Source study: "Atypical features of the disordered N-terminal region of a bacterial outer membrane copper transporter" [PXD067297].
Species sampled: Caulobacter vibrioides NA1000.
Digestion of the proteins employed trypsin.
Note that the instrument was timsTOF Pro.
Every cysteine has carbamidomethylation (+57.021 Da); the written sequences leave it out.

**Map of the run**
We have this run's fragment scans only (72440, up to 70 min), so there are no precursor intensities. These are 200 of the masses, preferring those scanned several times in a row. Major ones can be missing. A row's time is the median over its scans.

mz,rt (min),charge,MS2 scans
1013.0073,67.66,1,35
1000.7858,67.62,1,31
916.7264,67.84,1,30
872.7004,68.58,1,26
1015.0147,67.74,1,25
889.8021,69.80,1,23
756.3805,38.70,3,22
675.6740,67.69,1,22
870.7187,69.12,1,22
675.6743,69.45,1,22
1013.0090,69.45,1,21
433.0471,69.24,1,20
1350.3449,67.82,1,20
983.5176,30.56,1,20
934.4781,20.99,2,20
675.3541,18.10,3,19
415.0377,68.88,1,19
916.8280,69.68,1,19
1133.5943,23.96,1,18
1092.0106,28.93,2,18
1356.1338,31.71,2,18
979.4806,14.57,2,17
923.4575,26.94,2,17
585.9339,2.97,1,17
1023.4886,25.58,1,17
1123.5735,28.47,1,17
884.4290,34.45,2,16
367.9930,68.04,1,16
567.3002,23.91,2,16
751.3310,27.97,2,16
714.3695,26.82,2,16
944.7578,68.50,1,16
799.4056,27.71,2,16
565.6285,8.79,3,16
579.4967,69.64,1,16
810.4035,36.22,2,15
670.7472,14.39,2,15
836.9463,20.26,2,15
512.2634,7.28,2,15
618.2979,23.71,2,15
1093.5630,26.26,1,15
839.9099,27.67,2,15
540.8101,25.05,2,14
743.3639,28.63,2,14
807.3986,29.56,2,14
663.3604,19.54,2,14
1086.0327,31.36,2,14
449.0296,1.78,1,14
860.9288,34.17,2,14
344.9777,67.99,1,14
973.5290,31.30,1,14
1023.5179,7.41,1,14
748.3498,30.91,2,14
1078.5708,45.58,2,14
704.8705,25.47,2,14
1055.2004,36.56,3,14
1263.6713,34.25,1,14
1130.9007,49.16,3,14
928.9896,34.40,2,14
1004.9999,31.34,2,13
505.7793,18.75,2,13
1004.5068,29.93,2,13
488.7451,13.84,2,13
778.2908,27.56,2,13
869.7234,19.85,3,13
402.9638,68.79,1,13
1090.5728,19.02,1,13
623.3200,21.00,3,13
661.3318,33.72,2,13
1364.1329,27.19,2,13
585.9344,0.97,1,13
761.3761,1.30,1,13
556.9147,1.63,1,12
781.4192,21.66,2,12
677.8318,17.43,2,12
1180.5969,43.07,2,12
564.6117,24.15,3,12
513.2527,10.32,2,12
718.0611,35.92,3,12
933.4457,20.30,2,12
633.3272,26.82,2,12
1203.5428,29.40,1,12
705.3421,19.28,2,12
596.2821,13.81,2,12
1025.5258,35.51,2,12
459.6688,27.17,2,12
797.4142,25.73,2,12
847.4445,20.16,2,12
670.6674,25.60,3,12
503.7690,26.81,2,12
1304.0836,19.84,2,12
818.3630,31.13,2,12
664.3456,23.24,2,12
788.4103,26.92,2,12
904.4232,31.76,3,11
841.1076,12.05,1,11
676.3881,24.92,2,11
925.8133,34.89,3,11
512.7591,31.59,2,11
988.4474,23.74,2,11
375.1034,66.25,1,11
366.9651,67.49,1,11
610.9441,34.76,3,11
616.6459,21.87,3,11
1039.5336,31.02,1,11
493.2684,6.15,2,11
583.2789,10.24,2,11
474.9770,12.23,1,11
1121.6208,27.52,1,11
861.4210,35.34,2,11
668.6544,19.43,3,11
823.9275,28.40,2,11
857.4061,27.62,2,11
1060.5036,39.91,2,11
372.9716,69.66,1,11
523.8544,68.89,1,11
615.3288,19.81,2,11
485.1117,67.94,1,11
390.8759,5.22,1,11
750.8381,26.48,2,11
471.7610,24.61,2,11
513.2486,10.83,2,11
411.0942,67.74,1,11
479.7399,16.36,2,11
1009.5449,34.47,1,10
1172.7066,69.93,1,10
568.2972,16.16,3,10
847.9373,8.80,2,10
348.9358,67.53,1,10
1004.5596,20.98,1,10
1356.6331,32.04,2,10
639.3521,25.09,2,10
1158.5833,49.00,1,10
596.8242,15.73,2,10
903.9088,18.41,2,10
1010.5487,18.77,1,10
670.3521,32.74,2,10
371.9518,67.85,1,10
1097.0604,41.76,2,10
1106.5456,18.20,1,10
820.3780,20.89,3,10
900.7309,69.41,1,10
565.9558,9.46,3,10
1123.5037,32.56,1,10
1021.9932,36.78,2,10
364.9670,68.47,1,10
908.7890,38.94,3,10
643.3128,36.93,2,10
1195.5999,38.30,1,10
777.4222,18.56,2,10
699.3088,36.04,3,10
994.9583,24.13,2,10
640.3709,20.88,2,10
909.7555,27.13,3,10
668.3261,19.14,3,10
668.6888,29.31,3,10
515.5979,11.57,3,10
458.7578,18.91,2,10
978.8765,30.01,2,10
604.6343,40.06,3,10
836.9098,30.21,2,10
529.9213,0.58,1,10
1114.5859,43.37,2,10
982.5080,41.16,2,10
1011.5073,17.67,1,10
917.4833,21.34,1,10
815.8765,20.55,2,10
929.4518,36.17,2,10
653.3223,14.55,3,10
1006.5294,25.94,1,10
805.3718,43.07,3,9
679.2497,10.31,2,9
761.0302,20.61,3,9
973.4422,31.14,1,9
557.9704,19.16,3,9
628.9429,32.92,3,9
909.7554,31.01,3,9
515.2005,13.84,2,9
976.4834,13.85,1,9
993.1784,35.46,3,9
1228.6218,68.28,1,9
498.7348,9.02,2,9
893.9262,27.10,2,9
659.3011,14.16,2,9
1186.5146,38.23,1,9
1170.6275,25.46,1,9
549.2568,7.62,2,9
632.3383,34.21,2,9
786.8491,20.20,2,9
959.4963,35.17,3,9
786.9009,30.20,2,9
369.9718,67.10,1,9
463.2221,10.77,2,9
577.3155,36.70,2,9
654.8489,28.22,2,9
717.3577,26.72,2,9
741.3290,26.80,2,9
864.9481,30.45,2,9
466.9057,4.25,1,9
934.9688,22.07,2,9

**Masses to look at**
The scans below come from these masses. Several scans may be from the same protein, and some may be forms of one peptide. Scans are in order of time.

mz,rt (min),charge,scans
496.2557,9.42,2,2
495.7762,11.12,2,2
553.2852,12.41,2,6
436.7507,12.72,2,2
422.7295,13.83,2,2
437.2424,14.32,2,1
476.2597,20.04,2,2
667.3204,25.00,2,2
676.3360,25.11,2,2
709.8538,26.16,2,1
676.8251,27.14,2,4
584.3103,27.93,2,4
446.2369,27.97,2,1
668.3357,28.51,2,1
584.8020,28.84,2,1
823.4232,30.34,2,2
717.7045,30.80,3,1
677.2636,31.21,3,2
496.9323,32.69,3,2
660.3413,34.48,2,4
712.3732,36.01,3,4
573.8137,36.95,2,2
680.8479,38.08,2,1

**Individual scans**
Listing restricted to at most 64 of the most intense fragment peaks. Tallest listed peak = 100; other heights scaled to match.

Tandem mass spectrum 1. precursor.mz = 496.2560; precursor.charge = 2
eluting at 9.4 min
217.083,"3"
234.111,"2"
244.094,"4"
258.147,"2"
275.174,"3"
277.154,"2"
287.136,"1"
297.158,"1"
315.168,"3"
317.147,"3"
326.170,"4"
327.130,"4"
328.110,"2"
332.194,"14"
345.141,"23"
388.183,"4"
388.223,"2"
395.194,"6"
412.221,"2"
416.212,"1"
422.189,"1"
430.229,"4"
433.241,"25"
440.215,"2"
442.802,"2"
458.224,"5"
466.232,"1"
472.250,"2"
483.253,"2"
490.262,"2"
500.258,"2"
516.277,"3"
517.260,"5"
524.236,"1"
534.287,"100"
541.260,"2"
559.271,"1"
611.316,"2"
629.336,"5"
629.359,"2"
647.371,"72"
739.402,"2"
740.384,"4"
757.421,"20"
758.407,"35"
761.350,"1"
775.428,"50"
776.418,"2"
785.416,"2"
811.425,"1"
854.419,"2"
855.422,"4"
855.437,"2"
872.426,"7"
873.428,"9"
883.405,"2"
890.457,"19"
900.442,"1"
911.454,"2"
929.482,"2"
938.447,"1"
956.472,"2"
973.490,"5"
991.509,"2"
Hits:
* TDQITTGQK | 0.99
Protein: TonB-dependent receptor (CCNA_00858, A0A0H3C6P3)
What each peak is:
y2: 275.174
y3: 332.194
y4: 433.241
y5: 534.287
y6: 647.371
y7: 775.428
y7++: 388.223
y8: 890.457
b2: 217.083
b3: 345.141
b4: 458.224
b5: 559.271
y2-NH3: 258.147
y3-NH3: 315.168
y4-NH3: 416.212
y5-H2O: 516.277
y5-NH3: 517.260
y6-H2O: 629.359
y7-H2O: 757.421
y7-NH3: 758.407
y8-NH3: 873.428
b3-H2O: 327.130
b3-NH3: 328.110
b4-H2O: 440.215
b5-H2O: 541.260
a3: 317.147
a4: 430.229
precursor: 991.509
internal DQ: 244.094
internal TGQ: 287.136
internal TTGQ: 388.183

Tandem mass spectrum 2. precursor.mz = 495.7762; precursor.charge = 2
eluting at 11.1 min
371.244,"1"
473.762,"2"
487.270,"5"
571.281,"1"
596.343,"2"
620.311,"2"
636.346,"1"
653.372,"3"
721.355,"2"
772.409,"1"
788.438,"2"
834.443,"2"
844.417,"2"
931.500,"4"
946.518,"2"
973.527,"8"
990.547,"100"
Hits:
* RITPQGYR | 0.90
Protein: TonB-dependent receptor (CCNA_00858, A0A0H3C6P3)
What each peak is:
y5: 620.311
y6: 721.355
y7: 834.443
b3: 371.244
b5: 596.343
b6: 653.372
b6-NH3: 636.346
precursor-NH3++: 487.270
precursor: 990.547

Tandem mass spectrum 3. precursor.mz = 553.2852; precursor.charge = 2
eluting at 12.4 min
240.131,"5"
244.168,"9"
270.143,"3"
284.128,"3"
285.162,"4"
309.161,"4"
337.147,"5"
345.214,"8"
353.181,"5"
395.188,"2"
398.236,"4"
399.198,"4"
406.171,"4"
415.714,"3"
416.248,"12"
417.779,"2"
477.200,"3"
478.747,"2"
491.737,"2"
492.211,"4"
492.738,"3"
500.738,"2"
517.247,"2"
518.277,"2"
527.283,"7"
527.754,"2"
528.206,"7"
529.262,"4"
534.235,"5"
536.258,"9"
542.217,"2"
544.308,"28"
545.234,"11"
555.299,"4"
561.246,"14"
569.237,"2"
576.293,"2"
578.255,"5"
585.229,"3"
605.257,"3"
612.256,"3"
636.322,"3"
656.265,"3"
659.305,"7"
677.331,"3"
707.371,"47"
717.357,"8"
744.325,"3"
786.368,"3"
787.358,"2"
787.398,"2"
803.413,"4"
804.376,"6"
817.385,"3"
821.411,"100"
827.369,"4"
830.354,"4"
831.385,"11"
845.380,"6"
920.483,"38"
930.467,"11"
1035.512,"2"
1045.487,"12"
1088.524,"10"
Hits:
* ANVNYQATPK | 0.99
Protein: TonB-dependent receptor (CCNA_00858, A0A0H3C6P3)
What each peak is:
y2: 244.168
y3: 345.214
y4: 416.248
y5: 544.308
y6: 707.371
y7: 821.411
y8: 920.483
b4: 399.198
y4-H2O: 398.236
y5-NH3: 527.283
y7-H2O: 803.413
y7-NH3: 804.376
b5-NH3: 545.234
b7-NH3: 744.325
b8-NH3: 845.380
internal ATP: 270.143
internal NYQ: 406.171

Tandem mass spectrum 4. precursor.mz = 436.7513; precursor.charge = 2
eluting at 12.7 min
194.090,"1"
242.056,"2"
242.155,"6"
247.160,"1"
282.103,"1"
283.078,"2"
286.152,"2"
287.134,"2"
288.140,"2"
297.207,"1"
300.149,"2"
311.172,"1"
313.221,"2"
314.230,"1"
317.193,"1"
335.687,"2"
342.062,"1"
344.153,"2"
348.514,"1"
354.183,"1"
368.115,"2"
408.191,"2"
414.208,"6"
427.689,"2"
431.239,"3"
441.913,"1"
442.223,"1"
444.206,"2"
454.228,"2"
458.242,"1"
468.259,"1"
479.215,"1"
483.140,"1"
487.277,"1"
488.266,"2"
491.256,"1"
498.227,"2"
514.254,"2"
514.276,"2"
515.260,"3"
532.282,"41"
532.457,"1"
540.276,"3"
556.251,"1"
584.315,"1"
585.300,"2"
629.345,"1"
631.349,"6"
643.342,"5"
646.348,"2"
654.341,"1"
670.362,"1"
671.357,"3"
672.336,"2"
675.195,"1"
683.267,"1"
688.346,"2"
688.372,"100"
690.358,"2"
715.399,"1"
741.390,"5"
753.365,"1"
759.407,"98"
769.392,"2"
Hits:
* IAGVTNAAR | 0.99
Protein: TonB-dependent receptor (CCNA_00858, A0A0H3C6P3)
What each peak is:
y3: 317.193
y4: 431.239
y5: 532.282
y6: 631.349
y7: 688.372
y8: 759.407
y4-NH3: 414.208
y5-H2O: 514.276
y5-NH3: 515.260
y7-H2O: 670.362
y7-H2O++: 335.687
internal TNA: 287.134

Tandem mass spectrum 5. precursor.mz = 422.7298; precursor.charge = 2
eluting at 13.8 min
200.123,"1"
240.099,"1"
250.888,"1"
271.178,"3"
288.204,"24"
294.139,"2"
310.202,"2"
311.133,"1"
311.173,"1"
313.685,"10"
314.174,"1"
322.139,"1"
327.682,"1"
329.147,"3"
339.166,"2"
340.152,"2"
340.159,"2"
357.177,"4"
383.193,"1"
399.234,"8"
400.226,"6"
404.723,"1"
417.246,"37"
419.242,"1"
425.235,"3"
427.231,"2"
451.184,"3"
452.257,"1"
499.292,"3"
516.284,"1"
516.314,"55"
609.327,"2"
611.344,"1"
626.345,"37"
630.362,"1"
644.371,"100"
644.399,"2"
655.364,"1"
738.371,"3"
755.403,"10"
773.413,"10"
Hits:
* AEQVEIR | 0.99
Protein: TonB-dependent receptor (CCNA_00858, A0A0H3C6P3)
What each peak is:
y2: 288.204
y3: 417.246
y4: 516.314
y5: 644.371
y6: 773.413
b3: 329.147
y2-NH3: 271.178
y3-H2O: 399.234
y3-NH3: 400.226
y4-NH3: 499.292
y5-H2O++: 313.685
y5-NH3++: 314.174
y6-H2O: 755.403
b3-H2O: 311.133
internal EQV-H2O: 339.166
internal EQV: 357.177

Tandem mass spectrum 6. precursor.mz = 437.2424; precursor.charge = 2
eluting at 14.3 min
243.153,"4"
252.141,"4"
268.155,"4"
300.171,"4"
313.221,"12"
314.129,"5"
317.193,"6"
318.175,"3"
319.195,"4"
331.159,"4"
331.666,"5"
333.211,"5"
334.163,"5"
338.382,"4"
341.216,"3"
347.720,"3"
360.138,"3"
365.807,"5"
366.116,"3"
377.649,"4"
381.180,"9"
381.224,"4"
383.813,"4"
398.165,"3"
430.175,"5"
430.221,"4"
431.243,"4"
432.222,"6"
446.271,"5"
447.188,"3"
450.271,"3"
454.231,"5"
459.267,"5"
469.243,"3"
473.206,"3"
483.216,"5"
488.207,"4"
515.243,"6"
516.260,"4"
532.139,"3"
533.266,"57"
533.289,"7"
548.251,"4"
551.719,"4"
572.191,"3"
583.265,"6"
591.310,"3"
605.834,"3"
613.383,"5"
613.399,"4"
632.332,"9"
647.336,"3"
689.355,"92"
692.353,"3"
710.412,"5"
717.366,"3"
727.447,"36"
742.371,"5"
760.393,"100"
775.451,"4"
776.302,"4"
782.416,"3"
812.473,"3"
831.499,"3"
Relative to scan 4, the neutral mass is about 0.98 Da heavier. The peaks in common include scan 4's y3. Moved by the same mass: that scan's y4 to 432.222, y5 to 533.266, y6 to 632.332, y7 to 689.355, y8 to 760.393.
Hits:
* IAGVTN[Deamidated]AAR | 0.98
Protein: TonB-dependent receptor (CCNA_00858, A0A0H3C6P3)
What each peak is:
y3: 317.193
y4: 432.222
y5: 533.266
y6: 632.332
y7: 689.355
y8: 760.393
b4: 341.216
y8-H2O: 742.371
a4: 313.221

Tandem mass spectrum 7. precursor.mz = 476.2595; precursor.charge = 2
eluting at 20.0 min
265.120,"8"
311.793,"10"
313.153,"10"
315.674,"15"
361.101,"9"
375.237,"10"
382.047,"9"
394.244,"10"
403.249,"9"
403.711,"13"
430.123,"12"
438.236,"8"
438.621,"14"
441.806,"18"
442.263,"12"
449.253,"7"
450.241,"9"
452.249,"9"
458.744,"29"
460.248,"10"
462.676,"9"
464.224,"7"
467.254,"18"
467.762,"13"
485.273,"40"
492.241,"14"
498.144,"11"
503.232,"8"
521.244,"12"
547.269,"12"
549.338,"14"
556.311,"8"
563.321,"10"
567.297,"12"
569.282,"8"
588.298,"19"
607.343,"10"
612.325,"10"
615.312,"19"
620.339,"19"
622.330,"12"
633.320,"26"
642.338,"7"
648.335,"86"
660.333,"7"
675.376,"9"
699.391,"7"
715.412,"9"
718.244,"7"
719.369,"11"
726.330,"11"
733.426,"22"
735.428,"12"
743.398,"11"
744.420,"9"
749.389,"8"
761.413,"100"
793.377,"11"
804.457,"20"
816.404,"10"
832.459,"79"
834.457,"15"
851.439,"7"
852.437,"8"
Hits:
* KGPTTYLAT | 0.90
Protein: TonB-dependent receptor (CCNA_00858, A0A0H3C6P3)
What each peak is:
y4: 467.254
b5: 485.273
b6: 648.335
b7: 761.413
b8: 832.459
b7-H2O: 743.398
a6: 620.339
a7: 733.426

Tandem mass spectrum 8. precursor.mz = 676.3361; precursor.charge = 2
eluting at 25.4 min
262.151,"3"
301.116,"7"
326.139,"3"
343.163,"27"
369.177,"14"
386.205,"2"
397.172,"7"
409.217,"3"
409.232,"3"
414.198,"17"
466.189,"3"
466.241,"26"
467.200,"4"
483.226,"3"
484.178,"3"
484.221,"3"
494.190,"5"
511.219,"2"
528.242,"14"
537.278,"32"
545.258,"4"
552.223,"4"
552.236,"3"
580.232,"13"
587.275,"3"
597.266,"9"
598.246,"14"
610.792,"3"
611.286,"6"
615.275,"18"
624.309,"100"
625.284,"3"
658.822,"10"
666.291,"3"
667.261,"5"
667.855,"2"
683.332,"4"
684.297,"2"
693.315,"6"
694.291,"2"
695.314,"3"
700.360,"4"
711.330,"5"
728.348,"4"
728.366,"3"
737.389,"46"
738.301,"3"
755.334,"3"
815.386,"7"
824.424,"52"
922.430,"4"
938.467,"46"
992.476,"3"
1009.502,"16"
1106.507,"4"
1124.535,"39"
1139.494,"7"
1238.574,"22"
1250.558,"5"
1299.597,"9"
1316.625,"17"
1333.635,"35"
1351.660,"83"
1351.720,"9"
Hits:
* LNDANSLSAGFSR | 0.99
Protein: TonB-dependent receptor (CCNA_00858, A0A0H3C6P3)
What each peak is:
y2: 262.151
y3: 409.217
y4: 466.241
y5: 537.278
y6: 624.309
y7: 737.389
y8: 824.424
y9: 938.467
y10: 1009.502
y11: 1124.535
y12: 1238.574
b3: 343.163
b4: 414.198
b5: 528.242
b6: 615.275
b7: 728.366
b8: 815.386
y10-NH3: 992.476
y11-H2O: 1106.507
y12-H2O++: 610.792
y12-NH3++: 611.286
b3-NH3: 326.139
b4-NH3: 397.172
b5-NH3: 511.219
b6-H2O: 597.266
b6-NH3: 598.246
b7-NH3: 711.330
a4: 386.205
a6: 587.275
a7: 700.360
precursor: 1351.660
internal NDA: 301.116

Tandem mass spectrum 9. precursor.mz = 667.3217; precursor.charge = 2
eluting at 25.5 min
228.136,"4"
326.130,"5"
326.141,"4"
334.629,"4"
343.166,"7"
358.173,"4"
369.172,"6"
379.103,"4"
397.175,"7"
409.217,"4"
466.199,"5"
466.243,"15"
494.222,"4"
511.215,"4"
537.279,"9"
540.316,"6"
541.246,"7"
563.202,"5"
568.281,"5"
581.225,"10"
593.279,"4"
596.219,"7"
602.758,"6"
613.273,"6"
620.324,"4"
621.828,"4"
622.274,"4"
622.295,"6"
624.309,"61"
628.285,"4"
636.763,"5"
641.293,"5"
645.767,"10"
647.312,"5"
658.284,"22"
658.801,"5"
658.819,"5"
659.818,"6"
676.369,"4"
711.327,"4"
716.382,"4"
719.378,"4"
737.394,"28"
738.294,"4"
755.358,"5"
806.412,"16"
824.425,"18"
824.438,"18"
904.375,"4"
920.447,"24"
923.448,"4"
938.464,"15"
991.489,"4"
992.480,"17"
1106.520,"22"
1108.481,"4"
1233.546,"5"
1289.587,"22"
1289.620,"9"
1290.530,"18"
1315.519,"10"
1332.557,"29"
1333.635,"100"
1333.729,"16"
Hits: unassigned

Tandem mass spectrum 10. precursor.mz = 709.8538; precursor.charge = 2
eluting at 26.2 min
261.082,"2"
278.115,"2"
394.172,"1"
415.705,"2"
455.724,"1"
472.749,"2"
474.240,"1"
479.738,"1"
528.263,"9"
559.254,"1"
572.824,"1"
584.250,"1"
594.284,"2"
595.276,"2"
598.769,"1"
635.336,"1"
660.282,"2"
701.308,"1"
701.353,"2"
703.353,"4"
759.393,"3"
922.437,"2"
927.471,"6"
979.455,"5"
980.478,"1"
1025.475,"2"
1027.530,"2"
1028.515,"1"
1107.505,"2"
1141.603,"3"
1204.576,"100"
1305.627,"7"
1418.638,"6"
Hits:
* ITPQGYREPVQM | 0.99
Protein: TonB-dependent receptor (CCNA_00858, A0A0H3C6P3)
What each peak is:
y2: 278.115
y4: 474.240
y6: 759.393
y7: 922.437
y8: 979.455
y9: 1107.505
y10: 1204.576
y11: 1305.627
b10: 1141.603
b11++: 635.336
y10-NH3++: 594.284
b8-H2O: 927.471
precursor-NH3++: 701.353

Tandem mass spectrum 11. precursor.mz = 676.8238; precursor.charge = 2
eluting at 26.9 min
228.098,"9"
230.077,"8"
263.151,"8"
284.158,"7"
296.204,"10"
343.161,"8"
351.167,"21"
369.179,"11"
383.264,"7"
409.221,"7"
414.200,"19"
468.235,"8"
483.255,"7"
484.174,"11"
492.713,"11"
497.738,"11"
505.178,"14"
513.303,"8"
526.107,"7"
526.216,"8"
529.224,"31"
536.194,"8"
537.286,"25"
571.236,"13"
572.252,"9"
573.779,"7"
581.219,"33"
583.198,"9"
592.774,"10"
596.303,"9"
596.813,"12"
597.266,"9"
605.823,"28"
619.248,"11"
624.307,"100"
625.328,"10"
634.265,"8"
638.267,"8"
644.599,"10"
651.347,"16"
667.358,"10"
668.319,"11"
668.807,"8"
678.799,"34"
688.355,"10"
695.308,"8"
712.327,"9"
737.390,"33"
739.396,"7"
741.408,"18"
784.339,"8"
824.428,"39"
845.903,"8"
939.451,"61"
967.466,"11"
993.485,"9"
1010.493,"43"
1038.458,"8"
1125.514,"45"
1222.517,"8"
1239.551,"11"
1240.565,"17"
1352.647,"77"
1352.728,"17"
Compared with scan 8, this peptide measures about 0.98 Da heavier. The peaks in common include scan 8's b3, b4, y3, y5, y6, y7 and y8. Moved by the same mass: that scan's b5 to 529.224, y9 to 939.451, y10 to 1010.493, y11 to 1125.514, y12 to 1239.551.
Hits:
* LNDAN[Deamidated]SLSAGFSR | 0.99
Protein: TonB-dependent receptor (CCNA_00858, A0A0H3C6P3)
What each peak is:
y3: 409.221
y5: 537.286
y6: 624.307
y7: 737.390
y8: 824.428
y9: 939.451
y10: 1010.493
y11: 1125.514
y12: 1239.551
b3: 343.161
b4: 414.200
b5: 529.224
y12-NH3: 1222.517
b7-NH3: 712.327
precursor-NH3++: 668.319
precursor: 1352.647
internal ND: 230.077
y12 M+1: 1240.565

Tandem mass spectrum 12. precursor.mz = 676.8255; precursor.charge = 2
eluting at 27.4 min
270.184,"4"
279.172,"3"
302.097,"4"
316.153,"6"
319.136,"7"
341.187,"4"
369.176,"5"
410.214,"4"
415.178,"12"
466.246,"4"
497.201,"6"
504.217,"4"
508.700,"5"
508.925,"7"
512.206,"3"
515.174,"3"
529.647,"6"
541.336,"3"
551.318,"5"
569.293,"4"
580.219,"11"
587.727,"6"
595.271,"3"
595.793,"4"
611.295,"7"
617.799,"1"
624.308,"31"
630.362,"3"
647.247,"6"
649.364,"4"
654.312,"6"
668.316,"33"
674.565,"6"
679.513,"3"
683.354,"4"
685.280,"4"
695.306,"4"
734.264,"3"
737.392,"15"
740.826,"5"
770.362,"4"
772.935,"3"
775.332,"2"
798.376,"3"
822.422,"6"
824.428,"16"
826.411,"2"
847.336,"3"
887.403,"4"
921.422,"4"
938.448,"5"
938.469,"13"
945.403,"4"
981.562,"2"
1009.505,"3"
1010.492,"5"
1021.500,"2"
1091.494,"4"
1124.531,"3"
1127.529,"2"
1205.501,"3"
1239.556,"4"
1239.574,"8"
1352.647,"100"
Same precursor as scan 11 and at about the same time. A modification may sit on another residue here, which would move the fragments between the two sites. The peaks in common include scan 11's y6, y7, y8 and y12.
Hits:
* LN[Deamidated]DANSLSAGFSR | 0.99
Protein: TonB-dependent receptor (CCNA_00858, A0A0H3C6P3)
What each peak is:
y4: 466.246
y6: 624.308
y7: 737.392
y8: 824.428
y9: 938.469
y10: 1009.505
y11: 1124.531
y12: 1239.556
b4: 415.178
b9: 887.403
b11: 1091.494
b5-NH3: 512.206
a3: 316.153
precursor-NH3++: 668.316
precursor: 1352.647
internal N[Deamidated]DA: 302.097

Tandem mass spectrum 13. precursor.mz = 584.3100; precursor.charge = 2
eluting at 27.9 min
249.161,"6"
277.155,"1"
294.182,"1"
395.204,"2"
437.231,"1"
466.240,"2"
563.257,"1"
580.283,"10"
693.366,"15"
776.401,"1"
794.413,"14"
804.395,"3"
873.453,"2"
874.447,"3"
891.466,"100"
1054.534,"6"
Hits:
* LYPTLNAGYR | 0.99
Protein: TonB-dependent receptor (CCNA_00858, A0A0H3C6P3)
What each peak is:
y3: 395.204
y4: 466.240
y5: 580.283
y6: 693.366
y7: 794.413
y8: 891.466
y9: 1054.534
b2: 277.155
y5-NH3: 563.257
y7-H2O: 776.401
y8-H2O: 873.453
y8-NH3: 874.447
y8-H2O++: 437.231
a2: 249.161

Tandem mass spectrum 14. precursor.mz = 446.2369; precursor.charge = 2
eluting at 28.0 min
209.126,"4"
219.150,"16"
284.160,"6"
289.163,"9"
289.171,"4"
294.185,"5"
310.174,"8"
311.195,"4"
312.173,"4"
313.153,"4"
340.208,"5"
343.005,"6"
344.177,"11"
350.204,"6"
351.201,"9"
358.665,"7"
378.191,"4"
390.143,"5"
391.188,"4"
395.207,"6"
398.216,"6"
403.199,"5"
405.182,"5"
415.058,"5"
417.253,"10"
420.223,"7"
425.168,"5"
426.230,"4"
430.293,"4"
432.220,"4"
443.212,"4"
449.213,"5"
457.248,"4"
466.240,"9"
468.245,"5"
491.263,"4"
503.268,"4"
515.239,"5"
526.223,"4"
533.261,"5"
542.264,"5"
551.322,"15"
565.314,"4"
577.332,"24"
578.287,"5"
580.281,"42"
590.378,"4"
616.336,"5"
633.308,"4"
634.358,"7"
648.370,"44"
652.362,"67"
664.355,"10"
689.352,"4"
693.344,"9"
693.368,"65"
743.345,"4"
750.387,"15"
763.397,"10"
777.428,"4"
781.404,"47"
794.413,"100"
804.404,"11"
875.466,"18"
Relative to scan 13, the neutral mass is about 276.15 Da lighter. Recurring here: that scan's y3, y4, y5, y6 and y7.
Hits:
* PTLNAGYR | 0.99
Protein: TonB-dependent receptor (CCNA_00858, A0A0H3C6P3)
What each peak is:
y3: 395.207
y4: 466.240
y5: 580.281
y6: 693.368
y7: 794.413
b4: 426.230
y4-NH3: 449.213
b3-H2O: 294.185

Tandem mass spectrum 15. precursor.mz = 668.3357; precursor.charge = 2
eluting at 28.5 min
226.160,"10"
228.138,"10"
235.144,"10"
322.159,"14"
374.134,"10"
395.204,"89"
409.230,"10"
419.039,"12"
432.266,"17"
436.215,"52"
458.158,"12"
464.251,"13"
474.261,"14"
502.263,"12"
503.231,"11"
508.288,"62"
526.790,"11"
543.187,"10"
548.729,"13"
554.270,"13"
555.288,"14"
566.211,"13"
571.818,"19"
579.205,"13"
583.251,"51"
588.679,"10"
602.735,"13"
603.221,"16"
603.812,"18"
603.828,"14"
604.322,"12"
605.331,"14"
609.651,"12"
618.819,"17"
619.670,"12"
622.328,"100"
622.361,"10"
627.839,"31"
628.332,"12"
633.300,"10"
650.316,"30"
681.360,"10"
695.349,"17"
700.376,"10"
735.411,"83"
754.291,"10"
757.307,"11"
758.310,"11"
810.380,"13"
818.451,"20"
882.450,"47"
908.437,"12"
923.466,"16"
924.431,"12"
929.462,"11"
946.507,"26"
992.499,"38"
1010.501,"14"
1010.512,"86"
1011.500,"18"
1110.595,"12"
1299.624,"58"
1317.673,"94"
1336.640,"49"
Hits:
* EPVQM[Oxidation]INLGYR | 0.99
Protein: TonB-dependent receptor (CCNA_00858, A0A0H3C6P3)
What each peak is:
y3: 395.204
y4: 508.288
y5: 622.328
y6: 735.411
y7: 882.450
y8: 1010.512
y9++: 555.288
y10++: 603.812
y7-CH4SO: 818.451
y8-CH4SO: 946.507
y10-CH4SO++: 571.818
b4-H2O: 436.215
b5-H2O: 583.251
b7-H2O: 810.380
b8-H2O: 923.466
internal QM[Oxidation]IN: 503.231

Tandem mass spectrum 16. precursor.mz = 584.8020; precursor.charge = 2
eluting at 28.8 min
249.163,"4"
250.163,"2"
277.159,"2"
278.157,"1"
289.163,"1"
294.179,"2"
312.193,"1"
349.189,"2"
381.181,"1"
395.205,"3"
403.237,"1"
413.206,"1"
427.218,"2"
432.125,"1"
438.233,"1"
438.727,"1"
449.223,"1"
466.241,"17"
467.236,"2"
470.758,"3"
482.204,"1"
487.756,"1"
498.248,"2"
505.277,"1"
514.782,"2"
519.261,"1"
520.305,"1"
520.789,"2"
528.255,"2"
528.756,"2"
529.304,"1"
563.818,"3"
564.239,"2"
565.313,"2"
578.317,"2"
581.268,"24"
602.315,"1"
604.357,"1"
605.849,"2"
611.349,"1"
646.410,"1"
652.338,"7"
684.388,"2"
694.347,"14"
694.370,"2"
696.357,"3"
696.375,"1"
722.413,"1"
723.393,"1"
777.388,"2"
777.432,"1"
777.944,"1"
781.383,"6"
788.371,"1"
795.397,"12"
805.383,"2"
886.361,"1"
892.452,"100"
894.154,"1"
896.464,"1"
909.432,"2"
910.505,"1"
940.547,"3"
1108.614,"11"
Relative to scan 13, the neutral mass is about 0.98 Da heavier. The peaks in common include scan 13's b2, y3 and y4. Shifted by that mass: scan 13's y5 to 581.268, y6 to 694.347, y7 to 795.397, y8 to 892.452.
Hits:
* LYPTLN[Deamidated]AGYR | 0.99
Protein: TonB-dependent receptor (CCNA_00858, A0A0H3C6P3)
What each peak is:
y3: 395.205
y4: 466.241
y5: 581.268
y6: 694.347
y7: 795.397
y8: 892.452
y9++: 528.255
b2: 277.159
y4-NH3: 449.223
y5-NH3: 564.239
y7-H2O: 777.388
y9-H2O++: 519.261
a2: 249.163
internal PTL-H2O: 294.179
internal PTL: 312.193
internal PTLN[Deamidated]: 427.218
y9++ M+1: 528.756

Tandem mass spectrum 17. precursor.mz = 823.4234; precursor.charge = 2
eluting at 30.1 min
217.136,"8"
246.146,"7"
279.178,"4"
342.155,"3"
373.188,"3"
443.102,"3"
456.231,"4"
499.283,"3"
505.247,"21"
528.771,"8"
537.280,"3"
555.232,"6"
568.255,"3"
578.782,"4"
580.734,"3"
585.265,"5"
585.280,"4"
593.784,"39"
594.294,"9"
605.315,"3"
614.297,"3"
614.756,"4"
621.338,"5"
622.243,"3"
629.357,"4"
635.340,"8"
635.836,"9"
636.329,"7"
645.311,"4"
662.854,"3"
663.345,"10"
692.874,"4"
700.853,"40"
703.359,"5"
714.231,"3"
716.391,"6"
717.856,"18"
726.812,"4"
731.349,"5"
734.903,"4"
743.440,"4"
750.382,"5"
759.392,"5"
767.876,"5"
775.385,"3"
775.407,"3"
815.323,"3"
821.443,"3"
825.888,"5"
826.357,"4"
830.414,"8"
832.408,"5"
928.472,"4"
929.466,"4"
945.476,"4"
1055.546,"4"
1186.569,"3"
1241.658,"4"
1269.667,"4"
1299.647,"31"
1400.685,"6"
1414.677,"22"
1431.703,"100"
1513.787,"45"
Relative to scan 10, the neutral mass is about 227.14 Da heavier. Recurring here: that scan's b11++. Moved by the same mass: scan 10's y2 to 505.247 (y4 here), y10 to 1431.703 (y12 here).
Hits:
* ITPQGYREPVQMIN | 0.95
Protein: TonB-dependent receptor (CCNA_00858, A0A0H3C6P3)
What each peak is:
y2: 246.146
y4: 505.247
y7: 830.414
y12: 1431.703
b8: 945.476
b11: 1269.667
b11++: 635.340
b12: 1400.685
b12++: 700.853
b13: 1513.787
y12-NH3: 1414.677
internal PVQM: 456.231
internal PQGYRE: 731.349

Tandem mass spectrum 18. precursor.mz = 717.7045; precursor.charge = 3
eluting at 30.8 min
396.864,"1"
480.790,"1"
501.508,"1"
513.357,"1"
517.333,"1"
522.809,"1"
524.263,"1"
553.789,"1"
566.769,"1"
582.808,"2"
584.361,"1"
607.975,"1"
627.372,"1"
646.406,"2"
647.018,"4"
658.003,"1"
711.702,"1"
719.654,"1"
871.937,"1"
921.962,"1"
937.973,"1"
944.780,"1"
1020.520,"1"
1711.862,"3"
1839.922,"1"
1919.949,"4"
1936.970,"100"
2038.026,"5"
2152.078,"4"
Relative to scan 10, the neutral mass is about 732.40 Da heavier. Shifted by that mass: scan 10's y8 to 1711.862 (y14 here), y9 to 1839.922 (y15 here), y10 to 1936.970 (y16 here), y11 to 2038.026 (y17 here).
Hits:
* ITPQGYREPVQM[Oxidation]INLGYR | 0.60
Protein: TonB-dependent receptor (CCNA_00858, A0A0H3C6P3), if the peptide is right
What each peak is:
y14: 1711.862
y15: 1839.922
y16: 1936.970
y17: 2038.026
y16-NH3: 1919.949
precursor-H2O+++: 711.702

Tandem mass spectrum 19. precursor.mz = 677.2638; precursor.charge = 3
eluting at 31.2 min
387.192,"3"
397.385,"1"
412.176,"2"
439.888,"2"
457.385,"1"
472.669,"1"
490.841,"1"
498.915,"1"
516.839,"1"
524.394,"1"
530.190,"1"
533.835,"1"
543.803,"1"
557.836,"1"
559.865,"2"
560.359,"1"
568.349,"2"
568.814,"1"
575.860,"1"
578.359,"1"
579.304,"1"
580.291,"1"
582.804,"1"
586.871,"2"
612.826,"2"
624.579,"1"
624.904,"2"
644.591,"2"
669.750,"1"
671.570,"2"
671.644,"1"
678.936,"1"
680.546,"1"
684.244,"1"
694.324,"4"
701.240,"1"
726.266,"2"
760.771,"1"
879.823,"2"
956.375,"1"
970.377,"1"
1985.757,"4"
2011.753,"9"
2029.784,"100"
Hits:
* TGLDFEGADNDYNNYGAR and a calcium ion in place of two protons (+37.947 Da), position not fixed by the fragments | 0.40
Protein: TonB-dependent receptor (CCNA_00858, A0A0H3C6P3), if the peptide is right
What each peak is:
y5: 580.291
y6: 694.324
y12++: 684.244
y15++: 879.823
y16+++: 624.579
b4: 387.192
y17-NH3++: 956.375
precursor: 2029.784

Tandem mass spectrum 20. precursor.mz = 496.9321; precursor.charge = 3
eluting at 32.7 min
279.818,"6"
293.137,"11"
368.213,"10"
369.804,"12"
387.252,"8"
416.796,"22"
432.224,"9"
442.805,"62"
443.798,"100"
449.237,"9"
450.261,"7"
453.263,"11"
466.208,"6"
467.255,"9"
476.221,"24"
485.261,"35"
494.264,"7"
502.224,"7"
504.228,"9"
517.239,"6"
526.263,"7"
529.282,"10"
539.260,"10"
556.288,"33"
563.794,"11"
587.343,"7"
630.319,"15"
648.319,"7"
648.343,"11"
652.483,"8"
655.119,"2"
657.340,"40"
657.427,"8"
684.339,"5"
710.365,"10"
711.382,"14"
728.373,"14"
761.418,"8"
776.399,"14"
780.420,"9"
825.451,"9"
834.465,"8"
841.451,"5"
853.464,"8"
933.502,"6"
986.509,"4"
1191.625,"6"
Hits:
* KGPTTYLATAFYR | 0.90
Protein: TonB-dependent receptor (CCNA_00858, A0A0H3C6P3)
What each peak is:
y4: 556.288
y5: 657.340
y6: 728.373
y7: 841.451
b7: 761.418
b9: 933.502
b9++: 467.255
y4-NH3: 539.260
y6-H2O: 710.365
y8-H2O: 986.509
b6-H2O: 630.319
b10-NH3++: 494.264
internal TYLA: 449.237

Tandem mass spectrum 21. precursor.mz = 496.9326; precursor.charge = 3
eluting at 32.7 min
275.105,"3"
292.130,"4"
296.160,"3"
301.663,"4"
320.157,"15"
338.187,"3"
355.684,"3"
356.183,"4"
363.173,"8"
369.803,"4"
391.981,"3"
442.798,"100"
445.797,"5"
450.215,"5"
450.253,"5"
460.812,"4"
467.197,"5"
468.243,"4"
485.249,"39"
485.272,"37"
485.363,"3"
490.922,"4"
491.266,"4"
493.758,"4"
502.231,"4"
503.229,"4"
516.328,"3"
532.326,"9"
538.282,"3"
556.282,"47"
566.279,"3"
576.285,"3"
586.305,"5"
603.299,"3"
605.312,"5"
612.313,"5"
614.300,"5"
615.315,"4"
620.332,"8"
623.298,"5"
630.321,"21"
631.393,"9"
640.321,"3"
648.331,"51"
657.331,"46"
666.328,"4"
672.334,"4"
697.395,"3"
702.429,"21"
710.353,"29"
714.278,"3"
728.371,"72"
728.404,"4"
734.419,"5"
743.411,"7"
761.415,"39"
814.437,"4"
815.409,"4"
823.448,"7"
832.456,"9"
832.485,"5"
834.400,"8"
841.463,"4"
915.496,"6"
Same precursor as scan 20 and at about the same time. Shared peaks include that scan's b7, y4, y5, y6 and y7.
Hits:
* KGPTTYLATAFYR | 0.99
Protein: TonB-dependent receptor (CCNA_00858, A0A0H3C6P3)
What each peak is:
y2: 338.187
y3: 485.249
y4: 556.282
y5: 657.331
y6: 728.371
y7: 841.463
b5: 485.272
b6: 648.331
b7: 761.415
b8: 832.456
y5-NH3: 640.321
y6-H2O: 710.353
y6-H2O++: 355.684
y6-NH3++: 356.183
y7-H2O: 823.448
y8-H2O++: 493.758
y12-NH3++: 672.334
b5-NH3: 468.243
b6-H2O: 630.321
b7-H2O: 743.411
b8-H2O: 814.437
b9-H2O: 915.496
precursor-H2O+++: 490.922
precursor-NH3+++: 491.266

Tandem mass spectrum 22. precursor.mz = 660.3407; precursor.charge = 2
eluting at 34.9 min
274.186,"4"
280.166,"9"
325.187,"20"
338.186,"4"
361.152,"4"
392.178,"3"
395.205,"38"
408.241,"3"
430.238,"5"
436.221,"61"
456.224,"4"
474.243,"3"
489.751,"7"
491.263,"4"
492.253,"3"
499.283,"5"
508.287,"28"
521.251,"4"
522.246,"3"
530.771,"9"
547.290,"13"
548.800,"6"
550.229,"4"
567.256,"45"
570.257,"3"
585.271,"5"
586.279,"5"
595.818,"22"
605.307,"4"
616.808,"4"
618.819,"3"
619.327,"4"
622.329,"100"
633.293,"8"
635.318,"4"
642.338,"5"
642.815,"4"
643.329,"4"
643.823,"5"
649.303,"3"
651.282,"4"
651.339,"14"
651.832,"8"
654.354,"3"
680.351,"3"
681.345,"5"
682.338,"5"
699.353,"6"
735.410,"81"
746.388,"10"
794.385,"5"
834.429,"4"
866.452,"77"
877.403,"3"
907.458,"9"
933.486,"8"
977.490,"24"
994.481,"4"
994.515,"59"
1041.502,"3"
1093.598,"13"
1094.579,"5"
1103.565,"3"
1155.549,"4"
Compared with scan 15, the neutral mass is about 15.99 Da lighter. Recurring here: scan 15's y3, y4, y5 and y6. Moved by the same mass, divided by the ion's charge: scan 15's y7 to 866.452, y8 to 994.515, y9++ to 547.290, y10++ to 595.818.
Hits:
* EPVQMINLGYR | 0.99
Protein: TonB-dependent receptor (CCNA_00858, A0A0H3C6P3)
What each peak is:
y2: 338.186
y3: 395.205
y4: 508.287
y5: 622.329
y6: 735.410
y7: 866.452
y8: 994.515
y9: 1093.598
y9++: 547.290
y10++: 595.818
b5: 585.271
y4-NH3: 491.263
y5-NH3: 605.307
y8-NH3: 977.490
b4-H2O: 436.221
b5-H2O: 567.256
b6-H2O: 680.351
b7-H2O: 794.385
b8-H2O: 907.458
precursor-H2O++: 651.339
precursor-NH3++: 651.832
internal PVQ: 325.187
internal PVQM: 456.224

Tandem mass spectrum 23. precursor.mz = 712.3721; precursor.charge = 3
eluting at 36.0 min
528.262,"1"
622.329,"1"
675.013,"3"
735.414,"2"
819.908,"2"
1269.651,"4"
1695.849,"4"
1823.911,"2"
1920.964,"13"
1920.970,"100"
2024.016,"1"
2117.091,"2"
Compared with scan 17, this peptide measures about 489.26 Da heavier. The peaks in common include scan 17's b11. Shifted by that mass: scan 17's y2 to 735.414 (y6 here), y12 to 1920.970 (y16 here).
Hits:
* ITPQGYREPVQMINLGYR | 0.90
Protein: TonB-dependent receptor (CCNA_00858, A0A0H3C6P3)
What each peak is:
y5: 622.329
y6: 735.414
y14: 1695.849
y15: 1823.911
y16: 1920.970
b11: 1269.651

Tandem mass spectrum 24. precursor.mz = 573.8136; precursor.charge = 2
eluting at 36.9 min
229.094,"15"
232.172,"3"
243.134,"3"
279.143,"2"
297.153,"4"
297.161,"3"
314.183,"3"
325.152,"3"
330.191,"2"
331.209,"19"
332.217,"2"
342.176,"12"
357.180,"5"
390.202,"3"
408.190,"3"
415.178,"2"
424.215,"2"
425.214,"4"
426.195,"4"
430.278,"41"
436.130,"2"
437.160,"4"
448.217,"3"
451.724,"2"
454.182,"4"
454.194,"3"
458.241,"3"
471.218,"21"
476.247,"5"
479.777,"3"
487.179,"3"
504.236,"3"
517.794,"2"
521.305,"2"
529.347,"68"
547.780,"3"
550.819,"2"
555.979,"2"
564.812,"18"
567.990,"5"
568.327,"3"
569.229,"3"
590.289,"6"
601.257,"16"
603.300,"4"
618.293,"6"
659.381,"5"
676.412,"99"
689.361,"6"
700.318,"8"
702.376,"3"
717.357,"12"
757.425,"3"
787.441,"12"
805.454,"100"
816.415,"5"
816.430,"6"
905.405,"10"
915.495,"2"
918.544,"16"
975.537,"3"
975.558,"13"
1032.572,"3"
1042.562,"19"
Hits:
* NGGLEFVVVGR | 0.99
Protein: TonB-dependent receptor (CCNA_00858, A0A0H3C6P3)
What each peak is:
y3: 331.209
y4: 430.278
y5: 529.347
y6: 676.412
y7: 805.454
y8: 918.544
y9: 975.558
y10: 1032.572
b3: 229.094
b4: 342.176
b5: 471.218
b6: 618.293
b7: 717.357
b8: 816.430
b9: 915.495
y3-NH3: 314.183
y6-NH3: 659.381
y6-NH3++: 330.191
y7-H2O: 787.441
y9-NH3++: 479.777
b4-NH3: 325.152
b5-NH3: 454.194
b6-NH3: 601.257
b7-NH3: 700.318
a7: 689.361
precursor-H2O++: 564.812
internal LE: 243.134
internal GGLE: 357.180
internal LEF: 390.202

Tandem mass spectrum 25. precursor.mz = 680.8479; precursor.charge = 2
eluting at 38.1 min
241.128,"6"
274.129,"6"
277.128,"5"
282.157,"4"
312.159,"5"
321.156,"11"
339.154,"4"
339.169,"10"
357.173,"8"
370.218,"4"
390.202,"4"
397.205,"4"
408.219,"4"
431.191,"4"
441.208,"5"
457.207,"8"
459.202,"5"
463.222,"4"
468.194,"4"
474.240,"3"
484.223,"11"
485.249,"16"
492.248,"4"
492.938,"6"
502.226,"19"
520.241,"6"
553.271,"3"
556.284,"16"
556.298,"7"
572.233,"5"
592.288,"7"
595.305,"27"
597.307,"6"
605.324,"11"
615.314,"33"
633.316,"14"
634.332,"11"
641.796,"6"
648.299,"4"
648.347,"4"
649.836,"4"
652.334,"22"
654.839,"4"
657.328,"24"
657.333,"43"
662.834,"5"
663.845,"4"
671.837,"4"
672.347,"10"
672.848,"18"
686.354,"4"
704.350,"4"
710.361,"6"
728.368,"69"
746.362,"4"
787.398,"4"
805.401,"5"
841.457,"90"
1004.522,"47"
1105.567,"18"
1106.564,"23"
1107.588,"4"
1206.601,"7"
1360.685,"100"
Against scan 20, this peptide measures about 128.09 Da lighter. Shared peaks include that scan's y4, y5, y6 and y7. Moved by the same mass: that scan's b7 to 633.316 (b6 here), b9 to 805.401 (b8 here).
Hits:
* GPTTYLATAFYR | 0.99
Protein: TonB-dependent receptor (CCNA_00858, A0A0H3C6P3)
What each peak is:
y3: 485.249
y4: 556.284
y5: 657.333
y6: 728.368
y7: 841.457
y8: 1004.522
y9: 1105.567
y10: 1206.601
y11++: 652.334
b4: 357.173
b5: 520.241
b6: 633.316
b7: 704.350
b8: 805.401
y2-NH3: 321.156
y6-H2O: 710.361
y10-NH3++: 595.305
b4-H2O: 339.169
b5-H2O: 502.226
b6-H2O: 615.314
b7-H2O: 686.354
b8-H2O: 787.398
a6: 605.324
precursor-H2O++: 671.837
precursor-NH3++: 672.347
precursor: 1360.685
y9 M+1: 1106.564

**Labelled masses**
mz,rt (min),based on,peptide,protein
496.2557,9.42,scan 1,TDQITTGQK,TonB-dependent receptor (A0A0H3C6P3)
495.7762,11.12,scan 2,RITPQGYR,TonB-dependent receptor (A0A0H3C6P3)
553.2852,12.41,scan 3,ANVNYQATPK,TonB-dependent receptor (A0A0H3C6P3)
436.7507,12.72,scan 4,IAGVTNAAR,TonB-dependent receptor (A0A0H3C6P3)
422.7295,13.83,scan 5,AEQVEIR,TonB-dependent receptor (A0A0H3C6P3)
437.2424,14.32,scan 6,IAGVTN[Deamidated]AAR,TonB-dependent receptor (A0A0H3C6P3)
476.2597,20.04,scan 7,KGPTTYLAT,TonB-dependent receptor (A0A0H3C6P3)
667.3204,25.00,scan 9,no label,-
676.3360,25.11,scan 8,LNDANSLSAGFSR,TonB-dependent receptor (A0A0H3C6P3)
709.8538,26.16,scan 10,ITPQGYREPVQM,TonB-dependent receptor (A0A0H3C6P3)
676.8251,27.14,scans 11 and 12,LNDAN[Deamidated]SLSAGFSR,TonB-dependent receptor (A0A0H3C6P3)
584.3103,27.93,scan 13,LYPTLNAGYR,TonB-dependent receptor (A0A0H3C6P3)
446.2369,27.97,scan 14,PTLNAGYR,TonB-dependent receptor (A0A0H3C6P3)
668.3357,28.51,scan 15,EPVQM[Oxidation]INLGYR,TonB-dependent receptor (A0A0H3C6P3)
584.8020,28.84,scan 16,LYPTLN[Deamidated]AGYR,TonB-dependent receptor (A0A0H3C6P3)
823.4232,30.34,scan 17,ITPQGYREPVQMIN,TonB-dependent receptor (A0A0H3C6P3)
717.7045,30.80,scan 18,ITPQGYREPVQM[Oxidation]INLGYR (uncertain),"TonB-dependent receptor (A0A0H3C6P3), if the peptide is right"
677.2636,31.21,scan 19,TGLDFEGADNDYNNYGAR + a calcium ion in place of two protons (+37.947 Da) (site open) (only a guess),"TonB-dependent receptor (A0A0H3C6P3), if the peptide is right"
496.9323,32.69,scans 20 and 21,KGPTTYLATAFYR,TonB-dependent receptor (A0A0H3C6P3)
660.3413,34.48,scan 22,EPVQMINLGYR,TonB-dependent receptor (A0A0H3C6P3)
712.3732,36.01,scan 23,ITPQGYREPVQMINLGYR,TonB-dependent receptor (A0A0H3C6P3)
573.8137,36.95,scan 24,NGGLEFVVVGR,TonB-dependent receptor (A0A0H3C6P3)
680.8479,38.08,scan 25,GPTTYLATAFYR,TonB-dependent receptor (A0A0H3C6P3)

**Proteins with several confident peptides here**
- Scans 1, 2, 3, 4, 5, 6, 7, 8, 10, 11, 12, 13, 14, 15, 16, 17, 20, 21, 22, 23, 24 and 25: 16 peptides of TonB-dependent receptor (CCNA_00858, A0A0H3C6P3). These scans cover residues 447-462, 470-492, 537-549, 579-589, 627-636, 649-667 and 689-697 of its 737 residues. Scans 18 and 19 may belong here too.